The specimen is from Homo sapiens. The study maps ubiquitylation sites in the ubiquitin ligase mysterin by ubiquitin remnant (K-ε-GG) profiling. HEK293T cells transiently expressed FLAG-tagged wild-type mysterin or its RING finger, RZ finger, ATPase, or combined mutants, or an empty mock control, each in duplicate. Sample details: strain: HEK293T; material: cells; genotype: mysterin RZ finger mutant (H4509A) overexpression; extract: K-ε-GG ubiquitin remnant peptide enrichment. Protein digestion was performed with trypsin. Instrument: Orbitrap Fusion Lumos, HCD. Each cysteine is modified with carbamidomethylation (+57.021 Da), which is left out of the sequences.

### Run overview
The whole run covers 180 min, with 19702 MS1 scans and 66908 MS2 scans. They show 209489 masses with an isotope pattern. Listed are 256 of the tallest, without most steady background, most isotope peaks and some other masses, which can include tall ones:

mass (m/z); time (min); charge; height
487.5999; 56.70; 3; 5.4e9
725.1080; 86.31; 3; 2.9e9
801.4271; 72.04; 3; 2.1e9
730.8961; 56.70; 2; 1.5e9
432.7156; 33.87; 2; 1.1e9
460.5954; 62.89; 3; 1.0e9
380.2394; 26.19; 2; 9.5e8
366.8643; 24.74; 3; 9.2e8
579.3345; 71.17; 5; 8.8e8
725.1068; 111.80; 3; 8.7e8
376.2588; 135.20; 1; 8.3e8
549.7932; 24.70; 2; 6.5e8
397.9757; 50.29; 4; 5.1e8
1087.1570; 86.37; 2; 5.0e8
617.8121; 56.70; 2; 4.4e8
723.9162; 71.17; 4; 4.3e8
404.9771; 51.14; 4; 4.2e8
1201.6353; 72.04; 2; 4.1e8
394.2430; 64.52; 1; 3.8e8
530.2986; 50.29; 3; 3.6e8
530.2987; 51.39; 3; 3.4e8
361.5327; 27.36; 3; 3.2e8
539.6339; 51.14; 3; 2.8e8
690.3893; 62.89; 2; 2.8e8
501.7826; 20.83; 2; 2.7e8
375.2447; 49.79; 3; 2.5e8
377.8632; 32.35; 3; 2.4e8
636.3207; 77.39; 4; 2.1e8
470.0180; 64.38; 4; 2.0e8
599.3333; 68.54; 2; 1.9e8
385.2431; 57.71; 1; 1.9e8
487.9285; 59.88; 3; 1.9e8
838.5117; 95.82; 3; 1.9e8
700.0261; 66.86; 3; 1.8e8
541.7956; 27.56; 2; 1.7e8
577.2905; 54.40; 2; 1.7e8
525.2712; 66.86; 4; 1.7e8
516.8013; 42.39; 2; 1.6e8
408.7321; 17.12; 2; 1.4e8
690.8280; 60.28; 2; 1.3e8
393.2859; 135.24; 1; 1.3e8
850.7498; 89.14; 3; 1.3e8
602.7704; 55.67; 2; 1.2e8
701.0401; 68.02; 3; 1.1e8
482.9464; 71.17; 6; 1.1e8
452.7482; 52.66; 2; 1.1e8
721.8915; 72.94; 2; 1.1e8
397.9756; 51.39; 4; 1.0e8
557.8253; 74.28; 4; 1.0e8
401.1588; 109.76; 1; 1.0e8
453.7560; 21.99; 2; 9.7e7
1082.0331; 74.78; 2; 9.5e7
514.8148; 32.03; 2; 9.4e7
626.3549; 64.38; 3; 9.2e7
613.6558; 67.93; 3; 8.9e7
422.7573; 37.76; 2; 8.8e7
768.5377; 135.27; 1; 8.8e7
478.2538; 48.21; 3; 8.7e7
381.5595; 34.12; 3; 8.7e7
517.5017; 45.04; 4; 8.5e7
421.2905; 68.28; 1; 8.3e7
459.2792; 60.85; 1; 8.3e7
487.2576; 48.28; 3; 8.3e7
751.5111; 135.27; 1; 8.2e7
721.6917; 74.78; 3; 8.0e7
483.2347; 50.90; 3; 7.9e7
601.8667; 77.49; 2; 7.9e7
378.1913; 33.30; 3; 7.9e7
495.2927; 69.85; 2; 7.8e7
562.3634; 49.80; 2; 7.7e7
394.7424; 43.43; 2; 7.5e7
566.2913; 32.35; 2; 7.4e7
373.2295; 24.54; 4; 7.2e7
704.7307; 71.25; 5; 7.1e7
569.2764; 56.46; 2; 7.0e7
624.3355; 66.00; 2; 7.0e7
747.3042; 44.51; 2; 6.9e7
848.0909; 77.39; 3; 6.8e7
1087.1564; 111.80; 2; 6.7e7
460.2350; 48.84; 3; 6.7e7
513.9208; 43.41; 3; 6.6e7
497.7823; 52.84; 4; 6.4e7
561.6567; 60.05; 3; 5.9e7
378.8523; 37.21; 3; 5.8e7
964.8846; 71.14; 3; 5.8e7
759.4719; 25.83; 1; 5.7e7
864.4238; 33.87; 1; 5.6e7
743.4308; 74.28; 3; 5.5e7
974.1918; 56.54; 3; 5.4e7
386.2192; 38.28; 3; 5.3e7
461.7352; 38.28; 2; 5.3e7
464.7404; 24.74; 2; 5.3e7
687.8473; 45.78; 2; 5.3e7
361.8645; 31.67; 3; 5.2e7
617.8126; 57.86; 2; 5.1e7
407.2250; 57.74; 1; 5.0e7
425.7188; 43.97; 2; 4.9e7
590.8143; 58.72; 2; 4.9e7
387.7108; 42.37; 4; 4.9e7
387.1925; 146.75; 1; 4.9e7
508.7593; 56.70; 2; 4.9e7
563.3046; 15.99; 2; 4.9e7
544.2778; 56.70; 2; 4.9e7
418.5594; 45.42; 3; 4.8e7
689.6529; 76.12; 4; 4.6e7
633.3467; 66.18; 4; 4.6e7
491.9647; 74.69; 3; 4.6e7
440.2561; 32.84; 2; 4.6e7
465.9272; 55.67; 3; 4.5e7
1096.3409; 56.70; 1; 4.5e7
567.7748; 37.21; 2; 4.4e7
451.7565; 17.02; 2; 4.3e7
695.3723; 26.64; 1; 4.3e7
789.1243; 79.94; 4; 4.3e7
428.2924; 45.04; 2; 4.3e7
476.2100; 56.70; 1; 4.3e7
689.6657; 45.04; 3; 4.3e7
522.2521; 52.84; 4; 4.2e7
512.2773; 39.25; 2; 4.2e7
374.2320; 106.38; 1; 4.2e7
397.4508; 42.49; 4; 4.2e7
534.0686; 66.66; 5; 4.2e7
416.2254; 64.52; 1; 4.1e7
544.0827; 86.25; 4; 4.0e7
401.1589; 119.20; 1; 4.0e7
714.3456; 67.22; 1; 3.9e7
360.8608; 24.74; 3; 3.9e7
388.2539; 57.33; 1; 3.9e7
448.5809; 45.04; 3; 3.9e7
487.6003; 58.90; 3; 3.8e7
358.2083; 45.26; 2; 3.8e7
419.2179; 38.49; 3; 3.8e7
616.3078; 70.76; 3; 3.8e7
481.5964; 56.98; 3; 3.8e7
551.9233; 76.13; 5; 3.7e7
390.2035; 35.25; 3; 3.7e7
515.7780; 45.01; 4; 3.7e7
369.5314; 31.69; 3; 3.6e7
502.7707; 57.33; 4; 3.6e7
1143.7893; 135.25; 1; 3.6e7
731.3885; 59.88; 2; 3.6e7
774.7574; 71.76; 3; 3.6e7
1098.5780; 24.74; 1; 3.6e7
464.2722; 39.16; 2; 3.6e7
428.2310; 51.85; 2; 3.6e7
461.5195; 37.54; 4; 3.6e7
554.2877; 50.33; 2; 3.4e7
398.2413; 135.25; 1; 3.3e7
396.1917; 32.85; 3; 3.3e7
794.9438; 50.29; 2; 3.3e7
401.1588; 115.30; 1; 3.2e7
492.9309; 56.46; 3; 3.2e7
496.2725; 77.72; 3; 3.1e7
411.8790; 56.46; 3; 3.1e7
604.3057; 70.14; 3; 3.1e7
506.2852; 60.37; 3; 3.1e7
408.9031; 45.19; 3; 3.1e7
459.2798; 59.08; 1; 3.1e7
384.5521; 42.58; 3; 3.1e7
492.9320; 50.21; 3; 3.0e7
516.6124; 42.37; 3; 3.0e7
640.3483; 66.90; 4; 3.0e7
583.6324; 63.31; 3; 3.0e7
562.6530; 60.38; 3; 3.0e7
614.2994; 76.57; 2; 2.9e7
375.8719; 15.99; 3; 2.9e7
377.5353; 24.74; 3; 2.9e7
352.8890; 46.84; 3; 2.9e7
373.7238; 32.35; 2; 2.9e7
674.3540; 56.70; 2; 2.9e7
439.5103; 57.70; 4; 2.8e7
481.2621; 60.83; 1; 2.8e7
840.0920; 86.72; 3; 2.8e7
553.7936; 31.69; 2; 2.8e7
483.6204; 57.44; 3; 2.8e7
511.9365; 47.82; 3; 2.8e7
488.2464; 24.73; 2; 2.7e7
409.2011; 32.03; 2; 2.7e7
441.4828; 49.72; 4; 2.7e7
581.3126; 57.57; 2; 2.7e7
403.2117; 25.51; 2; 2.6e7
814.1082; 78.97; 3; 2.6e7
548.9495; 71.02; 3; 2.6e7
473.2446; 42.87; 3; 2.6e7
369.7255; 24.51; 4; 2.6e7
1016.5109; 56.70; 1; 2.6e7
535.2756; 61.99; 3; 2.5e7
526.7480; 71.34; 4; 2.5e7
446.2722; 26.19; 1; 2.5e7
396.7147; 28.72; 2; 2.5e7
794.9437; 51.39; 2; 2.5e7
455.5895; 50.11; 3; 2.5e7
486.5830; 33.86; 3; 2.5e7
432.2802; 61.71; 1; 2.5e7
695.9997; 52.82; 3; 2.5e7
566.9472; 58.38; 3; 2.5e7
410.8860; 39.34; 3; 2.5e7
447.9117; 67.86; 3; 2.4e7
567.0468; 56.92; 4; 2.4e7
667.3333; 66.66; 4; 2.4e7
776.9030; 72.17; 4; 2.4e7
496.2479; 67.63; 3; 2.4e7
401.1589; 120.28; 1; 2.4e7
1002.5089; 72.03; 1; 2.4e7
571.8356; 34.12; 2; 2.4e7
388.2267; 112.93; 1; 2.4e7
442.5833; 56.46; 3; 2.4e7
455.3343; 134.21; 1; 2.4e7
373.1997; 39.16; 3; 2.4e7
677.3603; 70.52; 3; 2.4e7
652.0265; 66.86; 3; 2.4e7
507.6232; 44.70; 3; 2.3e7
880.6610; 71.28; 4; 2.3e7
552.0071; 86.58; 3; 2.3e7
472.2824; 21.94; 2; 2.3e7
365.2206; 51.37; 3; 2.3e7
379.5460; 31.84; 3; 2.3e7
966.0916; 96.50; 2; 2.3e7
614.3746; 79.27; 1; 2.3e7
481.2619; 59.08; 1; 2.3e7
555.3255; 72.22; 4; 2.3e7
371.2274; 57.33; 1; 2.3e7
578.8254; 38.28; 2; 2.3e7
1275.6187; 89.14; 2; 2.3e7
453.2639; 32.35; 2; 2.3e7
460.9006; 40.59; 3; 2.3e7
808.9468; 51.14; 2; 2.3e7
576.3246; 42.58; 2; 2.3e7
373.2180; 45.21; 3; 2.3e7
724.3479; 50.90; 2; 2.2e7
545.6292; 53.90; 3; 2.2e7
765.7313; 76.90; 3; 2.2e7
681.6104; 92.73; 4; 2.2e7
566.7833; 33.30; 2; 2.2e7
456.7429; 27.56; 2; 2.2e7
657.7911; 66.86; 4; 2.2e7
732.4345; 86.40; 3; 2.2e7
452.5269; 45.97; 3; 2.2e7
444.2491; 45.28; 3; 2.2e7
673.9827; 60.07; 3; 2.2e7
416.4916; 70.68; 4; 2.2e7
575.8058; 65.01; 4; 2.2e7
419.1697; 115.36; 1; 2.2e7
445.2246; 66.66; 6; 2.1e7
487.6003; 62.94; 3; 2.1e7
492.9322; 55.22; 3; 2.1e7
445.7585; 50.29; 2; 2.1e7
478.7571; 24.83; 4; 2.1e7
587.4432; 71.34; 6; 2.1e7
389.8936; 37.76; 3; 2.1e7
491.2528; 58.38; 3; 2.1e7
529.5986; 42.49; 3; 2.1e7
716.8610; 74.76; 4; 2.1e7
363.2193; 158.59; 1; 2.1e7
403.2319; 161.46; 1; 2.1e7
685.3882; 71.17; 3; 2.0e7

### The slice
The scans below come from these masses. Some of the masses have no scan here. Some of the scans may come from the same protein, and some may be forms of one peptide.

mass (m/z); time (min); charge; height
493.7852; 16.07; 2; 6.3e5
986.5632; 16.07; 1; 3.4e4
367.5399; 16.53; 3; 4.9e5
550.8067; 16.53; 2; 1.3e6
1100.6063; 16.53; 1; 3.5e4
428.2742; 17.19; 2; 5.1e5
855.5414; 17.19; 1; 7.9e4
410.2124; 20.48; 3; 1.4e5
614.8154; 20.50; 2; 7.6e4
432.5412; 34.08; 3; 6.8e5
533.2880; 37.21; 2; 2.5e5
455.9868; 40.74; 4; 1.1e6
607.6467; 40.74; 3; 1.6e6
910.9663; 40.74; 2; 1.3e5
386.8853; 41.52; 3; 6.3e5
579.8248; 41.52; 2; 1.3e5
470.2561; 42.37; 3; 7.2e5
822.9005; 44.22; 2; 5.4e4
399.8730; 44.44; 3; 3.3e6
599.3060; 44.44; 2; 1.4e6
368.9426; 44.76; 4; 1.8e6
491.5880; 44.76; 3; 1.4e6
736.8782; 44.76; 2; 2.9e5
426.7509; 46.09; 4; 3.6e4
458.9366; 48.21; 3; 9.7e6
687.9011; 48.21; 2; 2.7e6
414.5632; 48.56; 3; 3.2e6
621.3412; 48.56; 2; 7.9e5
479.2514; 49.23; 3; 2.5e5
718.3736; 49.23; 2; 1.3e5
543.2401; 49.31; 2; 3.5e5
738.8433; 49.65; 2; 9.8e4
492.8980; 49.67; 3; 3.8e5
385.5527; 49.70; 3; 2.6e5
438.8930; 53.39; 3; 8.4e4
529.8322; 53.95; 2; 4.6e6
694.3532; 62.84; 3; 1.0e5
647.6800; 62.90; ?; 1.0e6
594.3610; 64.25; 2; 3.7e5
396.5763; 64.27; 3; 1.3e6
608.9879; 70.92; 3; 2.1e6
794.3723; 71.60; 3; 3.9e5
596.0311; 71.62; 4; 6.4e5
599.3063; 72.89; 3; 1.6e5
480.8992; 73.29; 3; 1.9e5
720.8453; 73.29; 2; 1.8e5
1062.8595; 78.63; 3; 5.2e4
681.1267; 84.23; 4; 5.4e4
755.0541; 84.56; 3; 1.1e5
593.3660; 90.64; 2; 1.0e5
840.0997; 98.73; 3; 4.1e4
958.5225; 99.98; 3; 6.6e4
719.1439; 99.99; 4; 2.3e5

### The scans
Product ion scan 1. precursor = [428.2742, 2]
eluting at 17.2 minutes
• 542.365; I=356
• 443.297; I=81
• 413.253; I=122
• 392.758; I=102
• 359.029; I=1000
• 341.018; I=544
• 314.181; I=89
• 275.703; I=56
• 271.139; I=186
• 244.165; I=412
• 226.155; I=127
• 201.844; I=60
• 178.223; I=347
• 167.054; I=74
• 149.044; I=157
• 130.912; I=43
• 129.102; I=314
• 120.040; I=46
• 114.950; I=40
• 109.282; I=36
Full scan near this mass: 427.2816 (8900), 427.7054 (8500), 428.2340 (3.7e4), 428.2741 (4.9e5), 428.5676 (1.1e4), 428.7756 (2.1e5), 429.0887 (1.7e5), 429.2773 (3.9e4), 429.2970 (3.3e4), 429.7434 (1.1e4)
Rank 1: AK(+114.04)VAKPK (secure, 99%)
From: Histone H1.2 (H1-2, P16403)
Marked peaks: 244.165 y2, 542.365 y5, 129.102 y1-H2O, 226.155 y2-H2O, 413.253 b3, 392.758 y6++, 314.181 b2, 443.297 y4

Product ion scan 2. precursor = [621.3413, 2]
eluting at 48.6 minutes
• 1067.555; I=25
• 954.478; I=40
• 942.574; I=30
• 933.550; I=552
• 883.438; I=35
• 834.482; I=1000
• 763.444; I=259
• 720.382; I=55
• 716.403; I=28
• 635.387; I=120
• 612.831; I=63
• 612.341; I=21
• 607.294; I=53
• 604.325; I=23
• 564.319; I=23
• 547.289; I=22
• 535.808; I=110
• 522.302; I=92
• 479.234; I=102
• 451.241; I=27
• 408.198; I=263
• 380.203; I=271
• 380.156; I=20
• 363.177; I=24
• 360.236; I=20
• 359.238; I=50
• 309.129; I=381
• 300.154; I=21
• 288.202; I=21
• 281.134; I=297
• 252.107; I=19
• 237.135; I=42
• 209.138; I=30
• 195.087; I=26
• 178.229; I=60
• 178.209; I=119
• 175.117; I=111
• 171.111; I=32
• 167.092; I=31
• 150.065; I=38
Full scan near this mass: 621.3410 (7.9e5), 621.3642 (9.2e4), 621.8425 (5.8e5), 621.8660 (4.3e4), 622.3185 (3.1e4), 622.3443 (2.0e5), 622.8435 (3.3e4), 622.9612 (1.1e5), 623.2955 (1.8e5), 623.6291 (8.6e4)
Rank 1: GGGHVAQIYAIR (secure, 99%)
From: Small ribosomal subunit protein uS9 (RPS16, P62249)
Marked peaks: 834.482 y7, 933.550 y8, 309.129 b4, 281.134 a4, 380.203 a5, 408.198 b5, 763.444 y6, 635.387 y5, 175.117 y1, 535.808 y9++, 479.234 b6, 522.302 y4, 612.831 p-NH3++, 720.382 b8, 607.294 b7, 359.238 y3, 237.135 internal HV, 954.478 b10, 883.438 b9, 171.111 internal VA, 167.092 internal GH-CO, 209.138 internal HV-CO, 451.241 a6, 195.087 internal GH, 1067.555 b11, 564.319 y10++, 288.202 y2, 252.107 internal GGH

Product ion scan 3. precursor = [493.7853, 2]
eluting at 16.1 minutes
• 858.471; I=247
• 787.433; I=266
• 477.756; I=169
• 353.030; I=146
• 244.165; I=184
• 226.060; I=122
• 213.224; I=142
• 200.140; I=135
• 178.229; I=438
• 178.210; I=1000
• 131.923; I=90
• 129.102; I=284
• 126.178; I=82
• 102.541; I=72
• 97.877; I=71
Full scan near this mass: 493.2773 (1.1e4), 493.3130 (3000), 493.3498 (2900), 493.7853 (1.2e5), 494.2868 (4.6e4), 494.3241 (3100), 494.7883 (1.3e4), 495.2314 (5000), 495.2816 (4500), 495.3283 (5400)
Rank 1: KAASGEAKPK (probable, 90%)
From: Histone H1.2 (H1-2, P16403) (or a close relative)
Marked peaks: 129.102 y1-H2O, 787.433 y8, 858.471 y9, 244.165 y2, 200.140 b2

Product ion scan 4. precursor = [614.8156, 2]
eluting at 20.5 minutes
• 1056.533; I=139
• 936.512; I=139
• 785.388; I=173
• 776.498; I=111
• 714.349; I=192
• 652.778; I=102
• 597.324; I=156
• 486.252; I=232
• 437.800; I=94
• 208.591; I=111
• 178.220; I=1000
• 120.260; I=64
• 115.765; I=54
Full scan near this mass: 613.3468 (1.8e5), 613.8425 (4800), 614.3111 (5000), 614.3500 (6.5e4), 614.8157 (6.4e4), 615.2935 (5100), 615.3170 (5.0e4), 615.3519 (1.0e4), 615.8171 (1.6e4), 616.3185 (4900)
Rank 1: TATAVAHCK(+114.04)R (probable, 90%)
From: Small ribosomal subunit protein uS9 (RPS16, P62249)
Marked peaks: 714.349 y4, 785.388 y5, 1056.533 y8

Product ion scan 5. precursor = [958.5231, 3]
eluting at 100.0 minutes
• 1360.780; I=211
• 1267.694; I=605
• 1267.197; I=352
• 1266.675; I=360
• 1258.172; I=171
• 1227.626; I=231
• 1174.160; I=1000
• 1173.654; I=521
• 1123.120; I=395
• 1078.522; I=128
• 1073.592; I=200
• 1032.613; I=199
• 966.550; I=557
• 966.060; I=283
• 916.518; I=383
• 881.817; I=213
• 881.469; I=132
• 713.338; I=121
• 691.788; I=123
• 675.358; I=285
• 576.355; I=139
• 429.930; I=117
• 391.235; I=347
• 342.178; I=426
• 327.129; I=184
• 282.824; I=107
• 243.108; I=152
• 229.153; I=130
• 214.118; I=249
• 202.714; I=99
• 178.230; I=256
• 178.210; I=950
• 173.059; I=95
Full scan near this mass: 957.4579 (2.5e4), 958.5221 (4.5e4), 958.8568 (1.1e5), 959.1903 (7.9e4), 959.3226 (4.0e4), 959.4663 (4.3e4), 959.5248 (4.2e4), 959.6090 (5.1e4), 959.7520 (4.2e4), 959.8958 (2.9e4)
Rank 1: VNQWTTNVVEQTLSQLTK(+114.04)LGKPFK (favoured, 80%); VNQWTTNVVEQTLSQLTKLGK(+114.04)PFK (outside chance, 10%)
Localization is not certain.
From: Dynein light chain Tctex-type 1 (DYNLT1, P63172)
Marked peaks, taking the likeliest candidate: 1174.160 y20++ M+1, 1173.654 y20++, 342.178 b3, 1123.120 y19++, 916.518 y15++, 1266.675 y21++, 391.235 y3, 966.060 y16++, 214.118 b2, 1360.780 y11, 1032.613 y8, 1258.172 y21-NH3++, 576.355 y5, 713.338 b6-NH3

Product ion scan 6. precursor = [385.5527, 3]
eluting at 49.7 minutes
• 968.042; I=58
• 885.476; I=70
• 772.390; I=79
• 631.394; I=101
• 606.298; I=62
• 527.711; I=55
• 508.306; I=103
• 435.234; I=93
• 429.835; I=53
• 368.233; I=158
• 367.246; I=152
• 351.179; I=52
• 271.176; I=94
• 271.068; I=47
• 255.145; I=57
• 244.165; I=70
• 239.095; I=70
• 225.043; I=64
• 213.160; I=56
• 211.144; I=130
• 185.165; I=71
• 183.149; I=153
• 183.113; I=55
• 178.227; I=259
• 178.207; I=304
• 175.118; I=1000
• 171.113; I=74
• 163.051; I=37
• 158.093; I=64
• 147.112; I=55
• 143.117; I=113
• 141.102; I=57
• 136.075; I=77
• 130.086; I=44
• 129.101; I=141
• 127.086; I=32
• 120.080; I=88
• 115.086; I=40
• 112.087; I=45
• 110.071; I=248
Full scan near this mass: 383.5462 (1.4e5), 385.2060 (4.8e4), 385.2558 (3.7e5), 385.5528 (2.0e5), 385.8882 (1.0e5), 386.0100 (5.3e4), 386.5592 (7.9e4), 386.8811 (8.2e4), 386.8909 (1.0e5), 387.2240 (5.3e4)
Rank 1: AVVLAANHFGR (favoured, 70%); none of these (outside chance, 30%)
From: NAD(P) transhydrogenase, mitochondrial (NNT, Q13423), if the peptide is right
Marked peaks: 175.118 y1, 110.071 immonium H, 143.117 a2, 120.080 immonium F, 772.390 y7, 171.113 b2, 885.476 y8, 158.093 y1-NH3, 351.179 y6++, 112.087 immonium R-NH3

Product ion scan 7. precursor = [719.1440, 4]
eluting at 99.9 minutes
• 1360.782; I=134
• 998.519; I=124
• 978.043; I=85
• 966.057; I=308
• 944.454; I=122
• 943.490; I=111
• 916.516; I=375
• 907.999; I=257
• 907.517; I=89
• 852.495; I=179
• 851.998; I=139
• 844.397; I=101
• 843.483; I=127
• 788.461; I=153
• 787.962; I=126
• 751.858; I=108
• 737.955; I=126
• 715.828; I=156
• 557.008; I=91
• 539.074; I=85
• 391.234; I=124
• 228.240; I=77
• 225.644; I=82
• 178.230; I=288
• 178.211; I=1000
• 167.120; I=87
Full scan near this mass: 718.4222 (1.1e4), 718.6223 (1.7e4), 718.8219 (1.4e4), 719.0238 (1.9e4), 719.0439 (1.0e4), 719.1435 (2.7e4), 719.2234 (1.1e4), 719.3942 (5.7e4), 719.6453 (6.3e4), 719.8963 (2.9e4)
Rank 1: VNQWTTNVVEQTLSQLTKLGK(+114.04)PFK (uncertain, 50%); VNQWTTNVVEQTLSQLTK(+114.04)LGKPFK (uncertain, 40%)
Localization is not certain.
From: Dynein light chain Tctex-type 1 (DYNLT1, P63172)
Marked peaks, taking the likeliest candidate: 916.516 y15++, 966.057 y16++, 907.999 y15-NH3++, 852.495 y14++ M+1, 788.461 y13++ M+1, 851.998 y14++, 1360.782 y11, 843.483 y14-NH3++, 787.962 y13++, 391.234 y3, 844.397 b7, 907.517 y15-H2O++

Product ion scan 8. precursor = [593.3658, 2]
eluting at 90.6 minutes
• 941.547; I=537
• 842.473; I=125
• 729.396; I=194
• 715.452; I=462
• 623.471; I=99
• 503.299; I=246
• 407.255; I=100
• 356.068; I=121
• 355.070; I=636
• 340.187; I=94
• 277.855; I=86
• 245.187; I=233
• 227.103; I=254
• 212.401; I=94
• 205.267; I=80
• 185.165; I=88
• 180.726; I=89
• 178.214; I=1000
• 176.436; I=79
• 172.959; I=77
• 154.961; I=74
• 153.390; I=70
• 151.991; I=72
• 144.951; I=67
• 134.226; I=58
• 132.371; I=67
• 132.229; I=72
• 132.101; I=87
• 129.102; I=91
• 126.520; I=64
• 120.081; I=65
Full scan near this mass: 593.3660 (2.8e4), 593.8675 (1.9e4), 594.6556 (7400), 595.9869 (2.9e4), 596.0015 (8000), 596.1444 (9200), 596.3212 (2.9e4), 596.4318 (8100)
Rank 1: K(+114.04)RRLCLLL (probable, 90%)
From: Rho-related GTP-binding protein RhoF (RHOF, Q9HBH0)
Marked peaks: 941.547 b6, 245.187 y2, 132.101 y1

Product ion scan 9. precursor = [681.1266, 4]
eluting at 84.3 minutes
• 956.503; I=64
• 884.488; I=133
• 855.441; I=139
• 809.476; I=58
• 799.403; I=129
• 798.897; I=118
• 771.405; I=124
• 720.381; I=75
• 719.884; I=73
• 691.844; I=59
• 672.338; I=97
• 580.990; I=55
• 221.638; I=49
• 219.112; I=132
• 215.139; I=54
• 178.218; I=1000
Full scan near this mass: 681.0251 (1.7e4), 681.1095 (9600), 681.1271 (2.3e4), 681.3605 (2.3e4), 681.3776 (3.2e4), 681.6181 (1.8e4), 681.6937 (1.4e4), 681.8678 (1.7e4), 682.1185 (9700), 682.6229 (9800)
Rank 1: GGGHVAQIYAIRQSISKALVAYYQK (uncertain, 60%); none of these (uncertain, 40%)
From: Small ribosomal subunit protein uS9 (RPS16, P62249), if the peptide is right
Marked peaks: 884.488 y7, 771.405 y6, 672.338 y5, 720.381 b8, 719.884 b14++

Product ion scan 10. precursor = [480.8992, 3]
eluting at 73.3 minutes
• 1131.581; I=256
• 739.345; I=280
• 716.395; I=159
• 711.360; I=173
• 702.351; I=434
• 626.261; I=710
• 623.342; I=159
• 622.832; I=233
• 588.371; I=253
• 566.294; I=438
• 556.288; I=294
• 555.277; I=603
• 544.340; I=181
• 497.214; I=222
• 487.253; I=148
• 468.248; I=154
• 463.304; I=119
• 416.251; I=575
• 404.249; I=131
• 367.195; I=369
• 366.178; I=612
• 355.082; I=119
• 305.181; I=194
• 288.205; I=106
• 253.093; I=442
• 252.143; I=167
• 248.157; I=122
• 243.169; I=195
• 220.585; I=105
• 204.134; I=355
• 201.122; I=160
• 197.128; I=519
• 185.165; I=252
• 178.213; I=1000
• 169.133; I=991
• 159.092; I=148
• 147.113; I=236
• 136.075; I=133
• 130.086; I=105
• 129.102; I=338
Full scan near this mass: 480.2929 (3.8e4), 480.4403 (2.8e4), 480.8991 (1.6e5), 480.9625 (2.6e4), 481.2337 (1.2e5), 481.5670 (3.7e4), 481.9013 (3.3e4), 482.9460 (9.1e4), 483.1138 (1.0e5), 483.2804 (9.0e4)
Rank 1: DHIMEIFSTYGK (secure, 99%)
From: RNA-binding protein with serine-rich domain 1 (RNPS1, Q15287)
Marked peaks: 626.261 b5, 366.178 b3, 555.277 y5, 253.093 b2, 702.351 y6, 367.195 y3, 204.134 y2, 129.102 y1-H2O, 739.345 b6, 147.113 y1, 497.214 b4, 468.248 y4, 136.075 immonium Y, 130.086 y1-NH3

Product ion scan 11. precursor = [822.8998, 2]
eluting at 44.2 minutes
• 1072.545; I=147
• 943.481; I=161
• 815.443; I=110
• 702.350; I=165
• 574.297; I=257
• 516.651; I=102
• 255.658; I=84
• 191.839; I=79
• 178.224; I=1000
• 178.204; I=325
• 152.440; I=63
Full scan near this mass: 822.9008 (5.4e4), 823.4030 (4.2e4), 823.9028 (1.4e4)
Rank 1: SNEK(+114.04)EQLQGLNDR (probable, 90%)
From: Neurofilament medium polypeptide (NEFM, P07197)
Marked peaks: 574.297 y5, 702.350 y6, 943.481 y8, 1072.545 y9, 815.443 y7

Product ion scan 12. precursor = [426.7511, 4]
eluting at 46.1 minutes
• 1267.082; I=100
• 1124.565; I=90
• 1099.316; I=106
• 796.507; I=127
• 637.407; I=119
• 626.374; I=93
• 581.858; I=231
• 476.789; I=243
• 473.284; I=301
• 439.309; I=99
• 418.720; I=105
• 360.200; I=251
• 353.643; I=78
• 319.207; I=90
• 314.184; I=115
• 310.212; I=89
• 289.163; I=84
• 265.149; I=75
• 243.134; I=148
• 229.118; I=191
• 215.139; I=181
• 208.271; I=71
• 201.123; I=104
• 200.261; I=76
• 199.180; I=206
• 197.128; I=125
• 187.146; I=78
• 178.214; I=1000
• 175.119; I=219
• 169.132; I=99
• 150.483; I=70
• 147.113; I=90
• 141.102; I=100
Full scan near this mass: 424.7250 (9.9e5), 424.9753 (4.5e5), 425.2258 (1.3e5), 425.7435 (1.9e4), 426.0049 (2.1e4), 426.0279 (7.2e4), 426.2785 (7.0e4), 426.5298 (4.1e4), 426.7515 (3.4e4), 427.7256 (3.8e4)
Rank 1: unknown

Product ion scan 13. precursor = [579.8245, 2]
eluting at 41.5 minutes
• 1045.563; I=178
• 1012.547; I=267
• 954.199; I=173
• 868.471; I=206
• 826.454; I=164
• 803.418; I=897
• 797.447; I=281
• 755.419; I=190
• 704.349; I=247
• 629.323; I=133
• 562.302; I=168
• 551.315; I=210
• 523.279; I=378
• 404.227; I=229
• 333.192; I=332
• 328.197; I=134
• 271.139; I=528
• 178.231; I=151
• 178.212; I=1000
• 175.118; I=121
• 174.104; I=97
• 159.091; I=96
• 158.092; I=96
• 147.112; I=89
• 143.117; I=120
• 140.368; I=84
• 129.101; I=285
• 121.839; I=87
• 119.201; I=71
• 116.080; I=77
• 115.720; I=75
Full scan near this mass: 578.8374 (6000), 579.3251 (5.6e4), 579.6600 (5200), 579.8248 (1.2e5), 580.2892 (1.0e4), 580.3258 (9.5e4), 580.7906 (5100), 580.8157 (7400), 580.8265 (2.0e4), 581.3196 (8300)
Rank 1: LK(+114.04)VYHAWK (secure, 99%)
From: Unconventional myosin-VI (MYO6, Q9UM54)
Marked peaks: 803.418 y6, 523.279 y7++, 333.192 y2, 129.101 y1-H2O, 704.349 y5, 404.227 y3, 755.419 b5, 1045.563 y7, 826.454 b6, 159.091 immonium W, 147.112 y1

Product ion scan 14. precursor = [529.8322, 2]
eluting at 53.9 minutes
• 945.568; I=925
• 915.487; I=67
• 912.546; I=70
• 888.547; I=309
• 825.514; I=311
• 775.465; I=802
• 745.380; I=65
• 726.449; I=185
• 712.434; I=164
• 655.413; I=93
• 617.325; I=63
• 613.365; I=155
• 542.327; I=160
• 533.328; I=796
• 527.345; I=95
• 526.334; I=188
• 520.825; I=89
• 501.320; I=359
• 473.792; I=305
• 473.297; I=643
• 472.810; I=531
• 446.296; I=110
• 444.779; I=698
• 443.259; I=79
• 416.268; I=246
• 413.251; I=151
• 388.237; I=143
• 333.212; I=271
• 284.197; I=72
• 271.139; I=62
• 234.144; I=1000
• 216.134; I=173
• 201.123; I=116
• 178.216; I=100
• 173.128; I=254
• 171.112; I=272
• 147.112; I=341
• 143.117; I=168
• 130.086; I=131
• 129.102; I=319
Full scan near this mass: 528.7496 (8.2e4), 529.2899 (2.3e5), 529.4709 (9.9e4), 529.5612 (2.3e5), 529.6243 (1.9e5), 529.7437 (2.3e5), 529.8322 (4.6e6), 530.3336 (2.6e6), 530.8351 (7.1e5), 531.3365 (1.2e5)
Rank 1: LGLK(+114.04)SLVSK (favoured, 75%); LGIK(+114.04)SLVSK (outside chance, 25%)
Mass alone cannot separate the I and L versions.
From: Histone H1.2 (H1-2, P16403) (or a close relative)
Marked peaks, taking the likeliest candidate: 234.144 y2, 945.568 y8, 775.465 y6, 533.328 y5, 444.779 y7++, 147.112 y1, 129.102 y1-H2O, 825.514 b7, 888.547 y7, 171.112 b2, 333.212 y3, 173.128 internal SL-CO, 526.334 b4, 726.449 b6, 216.134 y2-H2O, 143.117 a2, 542.327 internal K(+114.04)SLV, 613.365 b5, 413.251 internal GLK(+114.04), 388.237 y6++, 130.086 y1-NH3, 201.123 internal SL, 446.296 y4, 520.825 p-H2O++, 443.259 internal LK(+114.04)S, 284.197 b3, 912.546 b8

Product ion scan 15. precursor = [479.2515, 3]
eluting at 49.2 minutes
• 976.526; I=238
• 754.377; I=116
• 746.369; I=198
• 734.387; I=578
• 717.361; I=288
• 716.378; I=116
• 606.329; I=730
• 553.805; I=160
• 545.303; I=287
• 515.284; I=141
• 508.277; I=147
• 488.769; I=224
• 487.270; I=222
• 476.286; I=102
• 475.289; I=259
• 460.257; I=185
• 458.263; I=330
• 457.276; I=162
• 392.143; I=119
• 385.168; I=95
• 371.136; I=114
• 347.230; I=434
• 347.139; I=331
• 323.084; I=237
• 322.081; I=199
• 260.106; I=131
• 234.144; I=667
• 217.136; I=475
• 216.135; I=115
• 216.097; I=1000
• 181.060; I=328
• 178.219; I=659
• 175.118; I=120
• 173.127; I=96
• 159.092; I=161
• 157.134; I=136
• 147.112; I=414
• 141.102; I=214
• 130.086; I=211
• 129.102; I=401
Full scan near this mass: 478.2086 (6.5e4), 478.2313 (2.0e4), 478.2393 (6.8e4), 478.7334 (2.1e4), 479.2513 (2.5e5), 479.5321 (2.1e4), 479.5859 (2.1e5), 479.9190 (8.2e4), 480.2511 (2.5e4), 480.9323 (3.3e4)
Rank 1: SQMLK(+114.04)QMQLSK (secure, 99%)
From: Solute carrier family 12 member 7 (SLC12A7, Q9Y666)
Marked peaks: 216.097 b2, 606.329 y5, 234.144 y2, 734.387 y6, 347.230 y3, 147.112 y1, 129.102 y1-H2O, 347.139 b3, 458.263 y4-NH3, 717.361 y6-NH3, 545.303 y8++, 475.289 y4, 976.526 y7, 488.769 y7++, 487.270 internal MLK(+114.04), 130.086 y1-NH3, 457.276 y4-H2O, 260.106 internal QM, 716.378 y6-H2O, 216.135 y2-H2O

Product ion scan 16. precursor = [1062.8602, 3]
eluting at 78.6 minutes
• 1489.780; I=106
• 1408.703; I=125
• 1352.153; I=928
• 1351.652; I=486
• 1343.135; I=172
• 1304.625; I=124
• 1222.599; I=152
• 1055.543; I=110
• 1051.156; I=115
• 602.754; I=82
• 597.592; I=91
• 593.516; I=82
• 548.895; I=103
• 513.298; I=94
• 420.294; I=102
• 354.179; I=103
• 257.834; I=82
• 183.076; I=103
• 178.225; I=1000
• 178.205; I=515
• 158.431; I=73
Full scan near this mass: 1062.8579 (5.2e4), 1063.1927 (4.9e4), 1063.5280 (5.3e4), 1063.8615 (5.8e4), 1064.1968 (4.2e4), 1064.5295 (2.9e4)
Rank 1: no peptide assigned

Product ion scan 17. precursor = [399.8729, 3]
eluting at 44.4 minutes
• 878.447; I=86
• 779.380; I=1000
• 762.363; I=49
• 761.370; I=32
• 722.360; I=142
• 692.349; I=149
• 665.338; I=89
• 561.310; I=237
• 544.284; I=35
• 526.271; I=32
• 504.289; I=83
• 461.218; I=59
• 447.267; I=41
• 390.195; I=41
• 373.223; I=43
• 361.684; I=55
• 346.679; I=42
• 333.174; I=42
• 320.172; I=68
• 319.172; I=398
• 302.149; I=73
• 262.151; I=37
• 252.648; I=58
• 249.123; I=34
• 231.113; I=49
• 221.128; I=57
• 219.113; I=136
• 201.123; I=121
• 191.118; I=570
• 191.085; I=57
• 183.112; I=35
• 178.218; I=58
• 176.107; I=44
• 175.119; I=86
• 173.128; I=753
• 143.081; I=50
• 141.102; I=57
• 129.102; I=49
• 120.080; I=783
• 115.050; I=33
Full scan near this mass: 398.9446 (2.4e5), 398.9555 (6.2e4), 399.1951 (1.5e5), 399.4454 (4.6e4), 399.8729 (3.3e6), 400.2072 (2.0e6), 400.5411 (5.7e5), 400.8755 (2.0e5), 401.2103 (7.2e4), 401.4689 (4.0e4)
Rank 1: AFTVSMK(+114.04)GSR (secure, 99%)
From: NPC intracellular cholesterol transporter 1 (NPC1, O15118)
Marked peaks: 779.380 y6, 120.080 immonium F, 173.128 internal TV-CO, 191.118 a2, 319.172 y3, 561.310 y4, 692.349 y5, 219.113 b2, 201.123 internal TV, 175.119 y1, 878.447 y7, 302.149 b3-H2O, 461.218 internal SMK(+114.04), 221.128 internal FT-CO, 231.113 internal FT-H2O, 346.679 y5++, 390.195 y6++, 262.151 y2, 544.284 y4-NH3, 183.112 internal TV-H2O, 249.123 internal FT, 761.370 y6-H2O

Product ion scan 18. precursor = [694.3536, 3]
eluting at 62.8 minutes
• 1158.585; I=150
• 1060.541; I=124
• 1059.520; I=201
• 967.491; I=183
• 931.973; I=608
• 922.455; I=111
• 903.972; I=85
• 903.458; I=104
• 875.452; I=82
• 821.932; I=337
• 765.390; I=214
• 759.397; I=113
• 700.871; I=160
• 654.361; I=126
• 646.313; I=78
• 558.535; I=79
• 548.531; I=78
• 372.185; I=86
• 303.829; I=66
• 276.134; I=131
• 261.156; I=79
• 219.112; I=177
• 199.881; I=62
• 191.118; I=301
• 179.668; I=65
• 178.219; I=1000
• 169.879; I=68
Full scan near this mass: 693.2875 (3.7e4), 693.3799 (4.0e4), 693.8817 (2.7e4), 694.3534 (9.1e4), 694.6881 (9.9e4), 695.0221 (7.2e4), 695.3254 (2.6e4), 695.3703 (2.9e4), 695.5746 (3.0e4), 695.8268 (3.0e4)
Rank 1: FAGYIEK(+114.04)VHYLEQQNK (secure, 99%)
From: Neurofilament medium polypeptide (NEFM, P07197)
Marked peaks: 931.973 y14++, 821.932 y12++, 191.118 a2, 765.390 y11++, 1059.520 y8, 967.491 y15++, 219.112 b2, 700.871 y10++, 1158.585 y9, 276.134 b3, 759.397 y6, 922.455 y7, 903.458 y13++, 372.185 y3-NH3, 261.156 y2, 646.313 y5

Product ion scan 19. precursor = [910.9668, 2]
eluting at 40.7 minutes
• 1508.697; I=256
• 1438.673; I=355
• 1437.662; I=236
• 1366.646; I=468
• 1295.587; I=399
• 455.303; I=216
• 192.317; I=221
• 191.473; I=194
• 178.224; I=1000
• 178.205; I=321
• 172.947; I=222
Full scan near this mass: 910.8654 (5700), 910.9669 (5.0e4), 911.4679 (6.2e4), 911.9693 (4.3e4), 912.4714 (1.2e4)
Rank 1: KALAAAGYDVEK(+114.04)NNSR (probable, 90%)
From: Histone H1.2 (H1-2, P16403) (or a close relative)
Marked peaks: 1295.587 y10, 1438.673 y12 M+1, 1508.697 y13, 1437.662 y12

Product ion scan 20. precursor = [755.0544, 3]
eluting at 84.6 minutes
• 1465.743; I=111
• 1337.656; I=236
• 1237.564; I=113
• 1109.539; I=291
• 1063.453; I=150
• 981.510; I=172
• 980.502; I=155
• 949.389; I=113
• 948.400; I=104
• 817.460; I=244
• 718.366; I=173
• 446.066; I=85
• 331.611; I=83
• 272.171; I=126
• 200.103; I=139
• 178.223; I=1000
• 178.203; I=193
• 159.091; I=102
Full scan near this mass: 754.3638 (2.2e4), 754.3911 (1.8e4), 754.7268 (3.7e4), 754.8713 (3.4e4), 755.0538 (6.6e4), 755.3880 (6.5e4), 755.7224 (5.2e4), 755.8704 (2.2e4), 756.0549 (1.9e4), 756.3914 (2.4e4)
Rank 1: AGAASLDVIQEVEYVK(+114.04)EEAK (probable, 85%); none of these (outside chance, 15%)
From: Probable ATP-dependent RNA helicase DDX41 (DDX41, Q9UJV9)
Marked peaks: 1109.539 y8, 1337.656 y10, 718.366 y5, 981.510 y7 M+1, 980.502 y7, 200.103 b3

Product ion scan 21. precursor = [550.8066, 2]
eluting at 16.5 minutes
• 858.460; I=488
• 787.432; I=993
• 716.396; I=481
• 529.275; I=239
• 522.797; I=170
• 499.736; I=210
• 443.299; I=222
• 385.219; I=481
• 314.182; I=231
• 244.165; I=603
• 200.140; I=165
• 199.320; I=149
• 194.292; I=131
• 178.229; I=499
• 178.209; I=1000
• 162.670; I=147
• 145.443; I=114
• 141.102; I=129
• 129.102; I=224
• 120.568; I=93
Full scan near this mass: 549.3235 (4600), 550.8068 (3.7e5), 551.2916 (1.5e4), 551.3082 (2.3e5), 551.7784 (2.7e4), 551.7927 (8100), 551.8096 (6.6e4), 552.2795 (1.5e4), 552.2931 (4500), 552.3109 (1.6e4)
Against scan 3, this peptide measures about 114.04 Da heavier. Recurring here: scan 3's y2, y8 and y9. Shifted by that mass: that scan's b2 to 314.182.
Rank 1: K(+114.04)AASGEAKPK (secure, 99%)
From: Histone H1.2 (H1-2, P16403) (or a close relative)
Marked peaks: 787.432 y8, 244.165 y2, 858.460 y9, 385.219 b3, 716.396 y7, 529.275 b5, 314.182 b2, 129.102 y1-H2O, 443.299 y4, 200.140 internal AK

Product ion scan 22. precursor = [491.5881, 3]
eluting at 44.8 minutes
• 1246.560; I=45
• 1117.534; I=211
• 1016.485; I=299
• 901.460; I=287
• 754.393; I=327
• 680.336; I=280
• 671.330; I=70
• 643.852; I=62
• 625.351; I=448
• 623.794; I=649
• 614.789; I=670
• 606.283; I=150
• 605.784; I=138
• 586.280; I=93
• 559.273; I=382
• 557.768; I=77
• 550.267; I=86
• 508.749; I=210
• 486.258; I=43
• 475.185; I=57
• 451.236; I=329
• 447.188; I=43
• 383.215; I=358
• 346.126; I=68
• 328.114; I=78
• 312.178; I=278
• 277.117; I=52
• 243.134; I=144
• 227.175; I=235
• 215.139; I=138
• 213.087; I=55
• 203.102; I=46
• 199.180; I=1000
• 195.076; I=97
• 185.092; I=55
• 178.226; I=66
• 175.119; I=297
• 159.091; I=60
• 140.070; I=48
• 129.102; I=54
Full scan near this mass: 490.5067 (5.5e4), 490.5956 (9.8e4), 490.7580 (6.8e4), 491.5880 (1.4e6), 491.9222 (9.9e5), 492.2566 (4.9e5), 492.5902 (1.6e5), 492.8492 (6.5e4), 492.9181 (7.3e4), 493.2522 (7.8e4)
Rank 1: IIETDFEK(+114.04)AHR (secure, 99%)
From: Zinc transporter ZIP3 (SLC39A3, Q9BRY0)
Marked peaks: 199.180 a2, 614.789 y9-H2O++, 623.794 y9++, 625.351 y4, 559.273 y8++, 383.215 y3, 451.236 y6++, 754.393 y5, 1016.485 y7, 175.119 y1, 901.460 y6, 680.336 y10++, 312.178 y2, 227.175 b2, 1117.534 y8, 508.749 y7++, 243.134 internal IE, 215.139 internal IE-CO, 550.267 y8-H2O++, 328.114 internal ETD-H2O, 671.330 y10-H2O++, 346.126 internal ETD, 277.117 internal FE

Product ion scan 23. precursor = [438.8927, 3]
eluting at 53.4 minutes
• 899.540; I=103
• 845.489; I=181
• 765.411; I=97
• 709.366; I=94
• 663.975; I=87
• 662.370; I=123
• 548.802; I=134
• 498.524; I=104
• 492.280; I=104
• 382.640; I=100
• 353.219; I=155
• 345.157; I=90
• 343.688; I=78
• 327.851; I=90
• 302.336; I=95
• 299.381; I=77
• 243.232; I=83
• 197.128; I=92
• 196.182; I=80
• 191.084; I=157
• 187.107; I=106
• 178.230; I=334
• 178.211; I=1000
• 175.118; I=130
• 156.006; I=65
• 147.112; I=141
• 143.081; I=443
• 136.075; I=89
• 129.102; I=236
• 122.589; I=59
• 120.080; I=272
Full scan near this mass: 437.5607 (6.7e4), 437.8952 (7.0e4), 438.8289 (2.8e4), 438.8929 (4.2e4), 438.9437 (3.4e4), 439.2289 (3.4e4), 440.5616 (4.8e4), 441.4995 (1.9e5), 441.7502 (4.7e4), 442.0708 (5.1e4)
Rank 1: no peptide assigned

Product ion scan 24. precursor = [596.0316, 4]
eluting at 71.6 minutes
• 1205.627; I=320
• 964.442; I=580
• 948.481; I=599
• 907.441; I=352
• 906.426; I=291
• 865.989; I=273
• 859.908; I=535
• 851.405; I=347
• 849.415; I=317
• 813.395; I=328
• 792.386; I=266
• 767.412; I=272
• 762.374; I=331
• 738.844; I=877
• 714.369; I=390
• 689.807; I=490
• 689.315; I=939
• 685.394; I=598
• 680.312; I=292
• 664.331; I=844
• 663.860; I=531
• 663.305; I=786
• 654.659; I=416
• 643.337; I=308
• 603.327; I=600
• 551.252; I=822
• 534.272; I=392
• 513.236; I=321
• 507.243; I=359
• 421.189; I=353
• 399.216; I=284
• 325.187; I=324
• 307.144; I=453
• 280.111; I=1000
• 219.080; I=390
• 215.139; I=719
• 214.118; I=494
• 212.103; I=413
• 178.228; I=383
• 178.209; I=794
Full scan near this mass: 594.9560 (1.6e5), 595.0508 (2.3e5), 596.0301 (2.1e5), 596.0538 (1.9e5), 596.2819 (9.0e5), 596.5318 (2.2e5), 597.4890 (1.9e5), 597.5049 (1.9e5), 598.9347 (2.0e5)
Rank 1: CFGGLQK(+114.04)VFEHDSVELNCK (secure, 99%)
From: S-formylglutathione hydrolase (ESD, P10768)
Marked peaks: 280.111 a2, 689.315 y11++, 738.844 y12++, 551.252 y9++, 663.305 y5, 964.442 y8, 859.908 b14++, 307.144 y2, 534.272 y4, 421.189 y3, 851.405 b14-NH3++, 762.374 y6, 849.415 y7, 680.312 y11-H2O++

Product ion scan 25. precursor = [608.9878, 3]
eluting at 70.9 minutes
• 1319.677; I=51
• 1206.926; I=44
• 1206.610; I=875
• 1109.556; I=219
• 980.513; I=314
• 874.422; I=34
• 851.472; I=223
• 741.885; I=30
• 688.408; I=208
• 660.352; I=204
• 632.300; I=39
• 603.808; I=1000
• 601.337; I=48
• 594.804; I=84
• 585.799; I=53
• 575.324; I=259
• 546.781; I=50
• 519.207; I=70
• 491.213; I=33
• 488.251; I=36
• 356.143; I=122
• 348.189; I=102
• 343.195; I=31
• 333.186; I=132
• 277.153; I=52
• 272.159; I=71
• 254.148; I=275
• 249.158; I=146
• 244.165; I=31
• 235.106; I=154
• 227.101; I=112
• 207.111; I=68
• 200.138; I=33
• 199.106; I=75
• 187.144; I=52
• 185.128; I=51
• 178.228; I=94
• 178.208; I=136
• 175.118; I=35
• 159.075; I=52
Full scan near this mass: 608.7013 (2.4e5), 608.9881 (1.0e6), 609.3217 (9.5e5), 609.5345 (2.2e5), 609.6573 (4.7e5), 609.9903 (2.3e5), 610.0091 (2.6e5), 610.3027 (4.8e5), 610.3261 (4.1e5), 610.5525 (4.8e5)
Rank 1: GTLAYLPEEYIK(+114.04)TGR (secure, 99%)
From: Interleukin-1 receptor-associated kinase 1 (IRAK1, P51617)
Marked peaks: 603.808 y9++, 1206.610 y9, 980.513 y7, 254.148 b3-H2O, 575.324 y4, 851.472 y6, 1109.556 y8, 688.408 y5, 660.352 y10++, 235.106 internal AY, 249.158 internal YL-CO, 333.186 y3, 356.143 internal PEE, 227.101 internal PE, 348.189 internal LAY, 594.804 y9-H2O++, 199.106 internal PE-CO, 272.159 b3, 519.207 internal PEEY, 207.111 internal AY-CO, 277.153 internal YL, 159.075 b2, 185.128 internal LA, 1319.677 y10, 601.337 b6-H2O, 488.251 b5-H2O, 175.118 y1, 874.422 internal PEEYIK(+114.04), 244.165 a3, 343.195 b4, 741.885 y11++

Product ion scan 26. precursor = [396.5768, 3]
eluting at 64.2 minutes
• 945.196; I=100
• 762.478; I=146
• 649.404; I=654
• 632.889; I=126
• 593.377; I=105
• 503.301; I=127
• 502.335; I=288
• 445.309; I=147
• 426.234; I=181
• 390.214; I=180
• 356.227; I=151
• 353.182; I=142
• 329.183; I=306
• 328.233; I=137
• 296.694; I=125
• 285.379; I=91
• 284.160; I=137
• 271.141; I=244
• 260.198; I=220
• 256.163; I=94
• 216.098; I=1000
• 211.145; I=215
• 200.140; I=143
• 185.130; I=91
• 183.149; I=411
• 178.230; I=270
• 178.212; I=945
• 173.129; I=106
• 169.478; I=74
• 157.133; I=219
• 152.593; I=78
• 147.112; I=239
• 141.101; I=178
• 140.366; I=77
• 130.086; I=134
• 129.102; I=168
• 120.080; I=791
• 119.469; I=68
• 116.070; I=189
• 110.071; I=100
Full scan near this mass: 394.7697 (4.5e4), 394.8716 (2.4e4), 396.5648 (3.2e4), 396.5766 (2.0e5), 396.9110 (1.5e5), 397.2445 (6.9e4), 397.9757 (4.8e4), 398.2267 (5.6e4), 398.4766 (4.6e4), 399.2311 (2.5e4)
Rank 1: TNLPIFK(+114.04)LK (secure, 99%)
From: Sorting nexin-3 (SNX3, O60493) (or a close relative)
Marked peaks: 216.098 b2, 120.080 immonium F, 649.404 y4, 183.149 internal LP-CO, 329.183 b3, 502.335 y3, 147.112 y1, 260.198 y2, 211.145 internal LP, 426.234 b4, 390.214 internal FK(+114.04), 129.102 y1-H2O, 356.227 internal K(+114.04)L, 762.478 y5, 328.233 internal K(+114.04)L-CO, 130.086 y1-NH3, 503.301 internal IFK(+114.04)

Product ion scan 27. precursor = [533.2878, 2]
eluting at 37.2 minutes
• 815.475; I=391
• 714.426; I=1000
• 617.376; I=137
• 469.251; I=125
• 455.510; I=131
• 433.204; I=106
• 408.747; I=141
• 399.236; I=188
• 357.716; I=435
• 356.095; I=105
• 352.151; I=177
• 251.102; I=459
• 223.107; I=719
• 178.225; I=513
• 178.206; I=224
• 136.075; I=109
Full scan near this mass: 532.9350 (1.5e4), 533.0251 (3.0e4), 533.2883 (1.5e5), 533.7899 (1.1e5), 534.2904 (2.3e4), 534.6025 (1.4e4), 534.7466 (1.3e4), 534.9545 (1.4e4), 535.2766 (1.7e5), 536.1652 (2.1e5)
Rank 1: SYTPSK(+114.04)IR (probable, 90%)
From: Sorting nexin-3 (SNX3, O60493)
Marked peaks: 714.426 y5, 223.107 a2, 251.102 b2, 357.716 y5++, 815.475 y6, 399.236 y6-H2O++, 352.151 b3, 617.376 y4, 136.075 immonium Y

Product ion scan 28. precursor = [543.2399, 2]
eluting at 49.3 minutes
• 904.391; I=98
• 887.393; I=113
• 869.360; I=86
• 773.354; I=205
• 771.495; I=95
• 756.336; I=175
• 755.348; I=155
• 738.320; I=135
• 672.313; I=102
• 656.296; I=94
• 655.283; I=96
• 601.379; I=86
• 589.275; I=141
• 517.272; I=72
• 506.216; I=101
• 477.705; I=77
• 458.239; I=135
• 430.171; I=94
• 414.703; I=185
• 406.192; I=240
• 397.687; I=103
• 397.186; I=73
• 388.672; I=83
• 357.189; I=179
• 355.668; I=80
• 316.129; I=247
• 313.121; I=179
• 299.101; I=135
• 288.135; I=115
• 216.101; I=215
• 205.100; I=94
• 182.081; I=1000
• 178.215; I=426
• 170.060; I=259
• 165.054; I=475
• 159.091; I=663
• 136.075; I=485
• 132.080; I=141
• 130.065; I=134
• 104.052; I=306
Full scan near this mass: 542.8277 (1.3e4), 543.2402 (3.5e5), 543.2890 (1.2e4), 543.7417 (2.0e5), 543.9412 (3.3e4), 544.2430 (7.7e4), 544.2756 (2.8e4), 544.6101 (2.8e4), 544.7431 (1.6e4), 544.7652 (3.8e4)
Rank 1: WENK(+114.04)TMY (secure, 99%)
From: Dynein light chain Tctex-type 1 (DYNLT1, P63172)
Marked peaks: 182.081 y1, 159.091 immonium W, 136.075 immonium Y, 104.052 immonium M, 316.129 b2, 773.354 b5, 313.121 y2, 357.189 internal NK(+114.04), 756.336 b5-NH3, 755.348 b5-H2O, 589.275 internal NK(+114.04)TM, 288.135 a2, 672.313 b4, 904.391 b6, 655.283 b4-NH3, 656.296 y4, 430.171 b3

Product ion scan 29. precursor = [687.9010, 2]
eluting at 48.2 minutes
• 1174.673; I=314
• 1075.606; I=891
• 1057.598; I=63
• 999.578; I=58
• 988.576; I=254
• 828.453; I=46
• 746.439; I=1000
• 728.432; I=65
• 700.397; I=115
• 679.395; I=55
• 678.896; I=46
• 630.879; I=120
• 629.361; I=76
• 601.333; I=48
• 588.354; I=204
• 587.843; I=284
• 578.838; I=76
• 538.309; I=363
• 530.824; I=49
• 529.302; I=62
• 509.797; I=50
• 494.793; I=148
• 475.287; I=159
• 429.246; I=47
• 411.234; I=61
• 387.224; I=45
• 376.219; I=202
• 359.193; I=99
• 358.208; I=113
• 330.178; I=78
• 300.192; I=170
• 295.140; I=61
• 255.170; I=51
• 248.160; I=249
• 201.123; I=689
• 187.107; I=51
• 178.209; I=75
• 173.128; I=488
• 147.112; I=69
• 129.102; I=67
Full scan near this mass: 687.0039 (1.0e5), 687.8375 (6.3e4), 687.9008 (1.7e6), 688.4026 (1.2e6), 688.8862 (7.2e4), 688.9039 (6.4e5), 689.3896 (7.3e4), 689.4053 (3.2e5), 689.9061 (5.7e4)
Rank 1: SLVSK(+114.04)GTLVQTK (secure, 99%)
From: Histone H1.2 (H1-2, P16403) (or a close relative)
Marked peaks: 746.439 y7, 1075.606 y9, 201.123 b2, 173.128 a2, 538.309 y9++, 1174.673 y10, 587.843 y10++, 988.576 y8, 248.160 y2, 376.219 y3, 300.192 b3, 475.287 y4, 494.793 y8++, 358.208 y3-H2O, 359.193 y3-NH3, 330.178 internal SK(+114.04), 578.838 y10-H2O++, 629.361 b5, 147.112 y1, 129.102 y1-H2O, 728.432 y7-H2O, 1057.598 y9-H2O, 529.302 y9-H2O++, 411.234 internal VSK(+114.04)-H2O, 999.578 b9, 679.395 p-H2O++ M+1, 187.107 internal VS, 429.246 internal VSK(+114.04), 678.896 p-H2O++, 387.224 b4

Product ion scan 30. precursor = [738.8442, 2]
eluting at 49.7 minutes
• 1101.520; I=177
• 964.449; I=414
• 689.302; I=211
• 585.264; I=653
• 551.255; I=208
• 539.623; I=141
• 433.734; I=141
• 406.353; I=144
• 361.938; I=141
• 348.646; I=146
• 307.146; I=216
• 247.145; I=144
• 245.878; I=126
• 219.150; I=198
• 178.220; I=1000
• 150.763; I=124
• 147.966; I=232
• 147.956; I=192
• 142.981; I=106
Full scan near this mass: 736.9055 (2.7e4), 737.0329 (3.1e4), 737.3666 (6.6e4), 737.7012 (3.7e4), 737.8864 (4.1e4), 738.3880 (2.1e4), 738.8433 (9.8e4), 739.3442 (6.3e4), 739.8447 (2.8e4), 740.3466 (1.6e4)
Compared with scan 24, the neutral mass is about 904.42 Da lighter. Shared peaks include scan 24's y2, y8, y9++ and y11++.
Rank 1: VFEHDSVELNCK (probable, 90%)
From: S-formylglutathione hydrolase (ESD, P10768)
Marked peaks: 964.449 y8, 307.146 y2, 689.302 y11++, 551.255 y9++, 219.150 a2, 1101.520 y9, 247.145 b2

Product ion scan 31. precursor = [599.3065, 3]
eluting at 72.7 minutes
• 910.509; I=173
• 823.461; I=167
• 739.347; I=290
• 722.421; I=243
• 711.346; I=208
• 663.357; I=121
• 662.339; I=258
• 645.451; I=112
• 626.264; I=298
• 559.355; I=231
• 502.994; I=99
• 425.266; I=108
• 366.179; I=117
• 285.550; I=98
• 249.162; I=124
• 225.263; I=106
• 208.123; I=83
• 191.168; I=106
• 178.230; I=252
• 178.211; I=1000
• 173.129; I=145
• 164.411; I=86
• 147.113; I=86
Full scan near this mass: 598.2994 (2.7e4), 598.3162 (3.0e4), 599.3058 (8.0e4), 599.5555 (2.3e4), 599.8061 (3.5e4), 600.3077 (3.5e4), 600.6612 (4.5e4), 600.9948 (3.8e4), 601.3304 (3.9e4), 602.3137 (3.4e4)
Against scan 10, this peptide measures about 355.22 Da heavier. Shared peaks include scan 10's b3, b5, b6 and y1. Shifted by that mass: scan 10's y2 to 559.355 (y4 here), y3 to 722.421 (y5 here), y4 to 823.461 (y6 here), y5 to 910.509 (y7 here).
Rank 1: DHIMEIFSTYGK(+114.04)IK (secure, 98%)
From: RNA-binding protein with serine-rich domain 1 (RNPS1, Q15287)
Marked peaks: 626.264 b5, 739.347 b6, 722.421 y5, 559.355 y4, 910.509 y7, 823.461 y6, 366.179 b3, 147.113 y1

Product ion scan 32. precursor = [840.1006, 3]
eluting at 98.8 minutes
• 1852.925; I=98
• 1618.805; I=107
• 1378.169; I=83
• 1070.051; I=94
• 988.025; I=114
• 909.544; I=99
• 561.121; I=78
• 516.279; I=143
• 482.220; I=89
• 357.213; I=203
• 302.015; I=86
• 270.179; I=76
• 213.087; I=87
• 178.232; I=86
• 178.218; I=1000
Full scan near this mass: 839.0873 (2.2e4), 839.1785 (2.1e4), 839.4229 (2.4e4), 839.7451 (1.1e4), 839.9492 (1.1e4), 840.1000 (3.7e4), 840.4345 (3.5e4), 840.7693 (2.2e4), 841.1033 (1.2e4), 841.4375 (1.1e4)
Rank 1: APDLFPTDFK(+114.04)FDTPVDKLPQL (uncertain, 50%); APDLFPTDFKFDTPVDK(+114.04)LPQL (outside chance, 10%); none of these (uncertain, 40%)
Localization is not certain.
From: Transcription initiation factor IIB (GTF2B, Q00403), if the peptide is right
Marked peaks, taking the likeliest candidate: 357.213 y3, 988.025 y16++, 909.544 y8

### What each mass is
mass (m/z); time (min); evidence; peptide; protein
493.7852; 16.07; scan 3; KAASGEAKPK; H1-2 (or a close relative)
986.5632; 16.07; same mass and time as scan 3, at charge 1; KAASGEAKPK; H1-2 (or a close relative)
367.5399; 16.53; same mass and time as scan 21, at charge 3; K(+114.04)AASGEAKPK; H1-2 (or a close relative)
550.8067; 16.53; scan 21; K(+114.04)AASGEAKPK; H1-2 (or a close relative)
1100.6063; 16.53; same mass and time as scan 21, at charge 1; K(+114.04)AASGEAKPK; H1-2 (or a close relative)
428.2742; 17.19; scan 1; AK(+114.04)VAKPK; H1-2
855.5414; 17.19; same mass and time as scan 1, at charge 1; AK(+114.04)VAKPK; H1-2
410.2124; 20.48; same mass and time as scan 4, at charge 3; TATAVAHCK(+114.04)R; RPS16
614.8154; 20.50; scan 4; TATAVAHCK(+114.04)R; RPS16
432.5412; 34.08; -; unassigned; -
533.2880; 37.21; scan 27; SYTPSK(+114.04)IR; SNX3
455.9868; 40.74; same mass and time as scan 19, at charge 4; KALAAAGYDVEK(+114.04)NNSR; H1-2 (or a close relative)
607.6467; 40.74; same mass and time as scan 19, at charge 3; KALAAAGYDVEK(+114.04)NNSR; H1-2 (or a close relative)
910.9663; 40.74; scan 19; KALAAAGYDVEK(+114.04)NNSR; H1-2 (or a close relative)
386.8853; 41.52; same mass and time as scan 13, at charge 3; LK(+114.04)VYHAWK; MYO6
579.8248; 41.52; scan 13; LK(+114.04)VYHAWK; MYO6
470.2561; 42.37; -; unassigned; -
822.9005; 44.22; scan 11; SNEK(+114.04)EQLQGLNDR; NEFM
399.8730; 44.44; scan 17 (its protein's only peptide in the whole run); AFTVSMK(+114.04)GSR; NPC1 (rests on one peptide)
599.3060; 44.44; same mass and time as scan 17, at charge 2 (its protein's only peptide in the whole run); AFTVSMK(+114.04)GSR; NPC1 (rests on one peptide)
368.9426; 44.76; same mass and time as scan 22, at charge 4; IIETDFEK(+114.04)AHR; SLC39A3
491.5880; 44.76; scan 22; IIETDFEK(+114.04)AHR; SLC39A3
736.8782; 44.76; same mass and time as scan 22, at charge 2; IIETDFEK(+114.04)AHR; SLC39A3
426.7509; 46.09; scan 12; unassigned; -
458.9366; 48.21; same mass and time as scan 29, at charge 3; SLVSK(+114.04)GTLVQTK; H1-2 (or a close relative)
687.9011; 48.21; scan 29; SLVSK(+114.04)GTLVQTK; H1-2 (or a close relative)
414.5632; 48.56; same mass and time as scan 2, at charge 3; GGGHVAQIYAIR; RPS16
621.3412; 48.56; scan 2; GGGHVAQIYAIR; RPS16
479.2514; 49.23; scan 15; SQMLK(+114.04)QMQLSK; SLC12A7
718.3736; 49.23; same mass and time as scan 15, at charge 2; SQMLK(+114.04)QMQLSK; SLC12A7
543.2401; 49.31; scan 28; WENK(+114.04)TMY; DYNLT1
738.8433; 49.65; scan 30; VFEHDSVELNCK; ESD
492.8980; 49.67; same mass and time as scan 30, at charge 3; VFEHDSVELNCK; ESD
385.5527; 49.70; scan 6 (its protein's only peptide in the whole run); AVVLAANHFGR (uncertain); NNT, if the peptide is right (rests on one peptide)
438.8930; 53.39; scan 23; unassigned; -
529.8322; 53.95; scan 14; LGLK(+114.04)SLVSK (I or L uncertain); H1-2 (or a close relative)
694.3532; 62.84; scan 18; FAGYIEK(+114.04)VHYLEQQNK; NEFM
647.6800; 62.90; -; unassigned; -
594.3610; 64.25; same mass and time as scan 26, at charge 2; TNLPIFK(+114.04)LK; SNX3 (or a close relative)
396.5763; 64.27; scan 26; TNLPIFK(+114.04)LK; SNX3 (or a close relative)
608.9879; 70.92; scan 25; GTLAYLPEEYIK(+114.04)TGR; IRAK1
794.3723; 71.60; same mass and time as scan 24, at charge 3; CFGGLQK(+114.04)VFEHDSVELNCK; ESD
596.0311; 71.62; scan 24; CFGGLQK(+114.04)VFEHDSVELNCK; ESD
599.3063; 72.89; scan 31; DHIMEIFSTYGK(+114.04)IK; RNPS1
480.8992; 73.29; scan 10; DHIMEIFSTYGK; RNPS1
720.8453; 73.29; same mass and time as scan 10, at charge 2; DHIMEIFSTYGK; RNPS1
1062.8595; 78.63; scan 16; unassigned; -
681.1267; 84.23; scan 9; GGGHVAQIYAIRQSISKALVAYYQK (uncertain); RPS16, if the peptide is right
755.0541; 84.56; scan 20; AGAASLDVIQEVEYVK(+114.04)EEAK; DDX41
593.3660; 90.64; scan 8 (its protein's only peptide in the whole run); K(+114.04)RRLCLLL; RHOF (rests on one peptide)
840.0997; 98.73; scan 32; APDLFPTDFK(+114.04)FDTPVDKLPQL (only a guess); GTF2B, if the peptide is right
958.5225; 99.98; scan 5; VNQWTTNVVEQTLSQLTK(+114.04)LGKPFK (site uncertain); DYNLT1
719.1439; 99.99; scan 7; VNQWTTNVVEQTLSQLTKLGK(+114.04)PFK (site uncertain); DYNLT1

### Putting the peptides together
- Scans 1, 3, 14, 19, 21 and 29: 5 peptides of Histone H1.2 (H1-2, P16403). These scans cover residues 64-79, 82-97, 110-119 and 177-183 of its 213 residues. 4 of the peptides could also come from a close relative.
- Scans 2 and 4: 2 peptides of Small ribosomal subunit protein uS9 (RPS16, P62249). These scans cover residues 18-27 and 74-85 of its 146 residues. Scan 9 may belong here too.
- Scans 5, 7 and 28: 2 peptides of Dynein light chain Tctex-type 1 (DYNLT1, P63172). These scans cover residues 39-62 and 97-103 of its 113 residues.
- Scans 10 and 31: 2 peptides of RNA-binding protein with serine-rich domain 1 (RNPS1, Q15287). These scans cover residues 175-188 of its 305 residues.
- Scans 11 and 18: 2 peptides of Neurofilament medium polypeptide (NEFM, P07197). These scans cover residues 99-127 of its 916 residues.
- Scans 24 and 30: 2 peptides of S-formylglutathione hydrolase (ESD, P10768). These scans cover residues 11-29 of its 282 residues.
- Scans 26 and 27: 2 peptides of Sorting nexin-3 (SNX3, O60493). These scans cover residues 55-63 and 153-160 of its 162 residues. 1 of the peptides could also come from a close relative.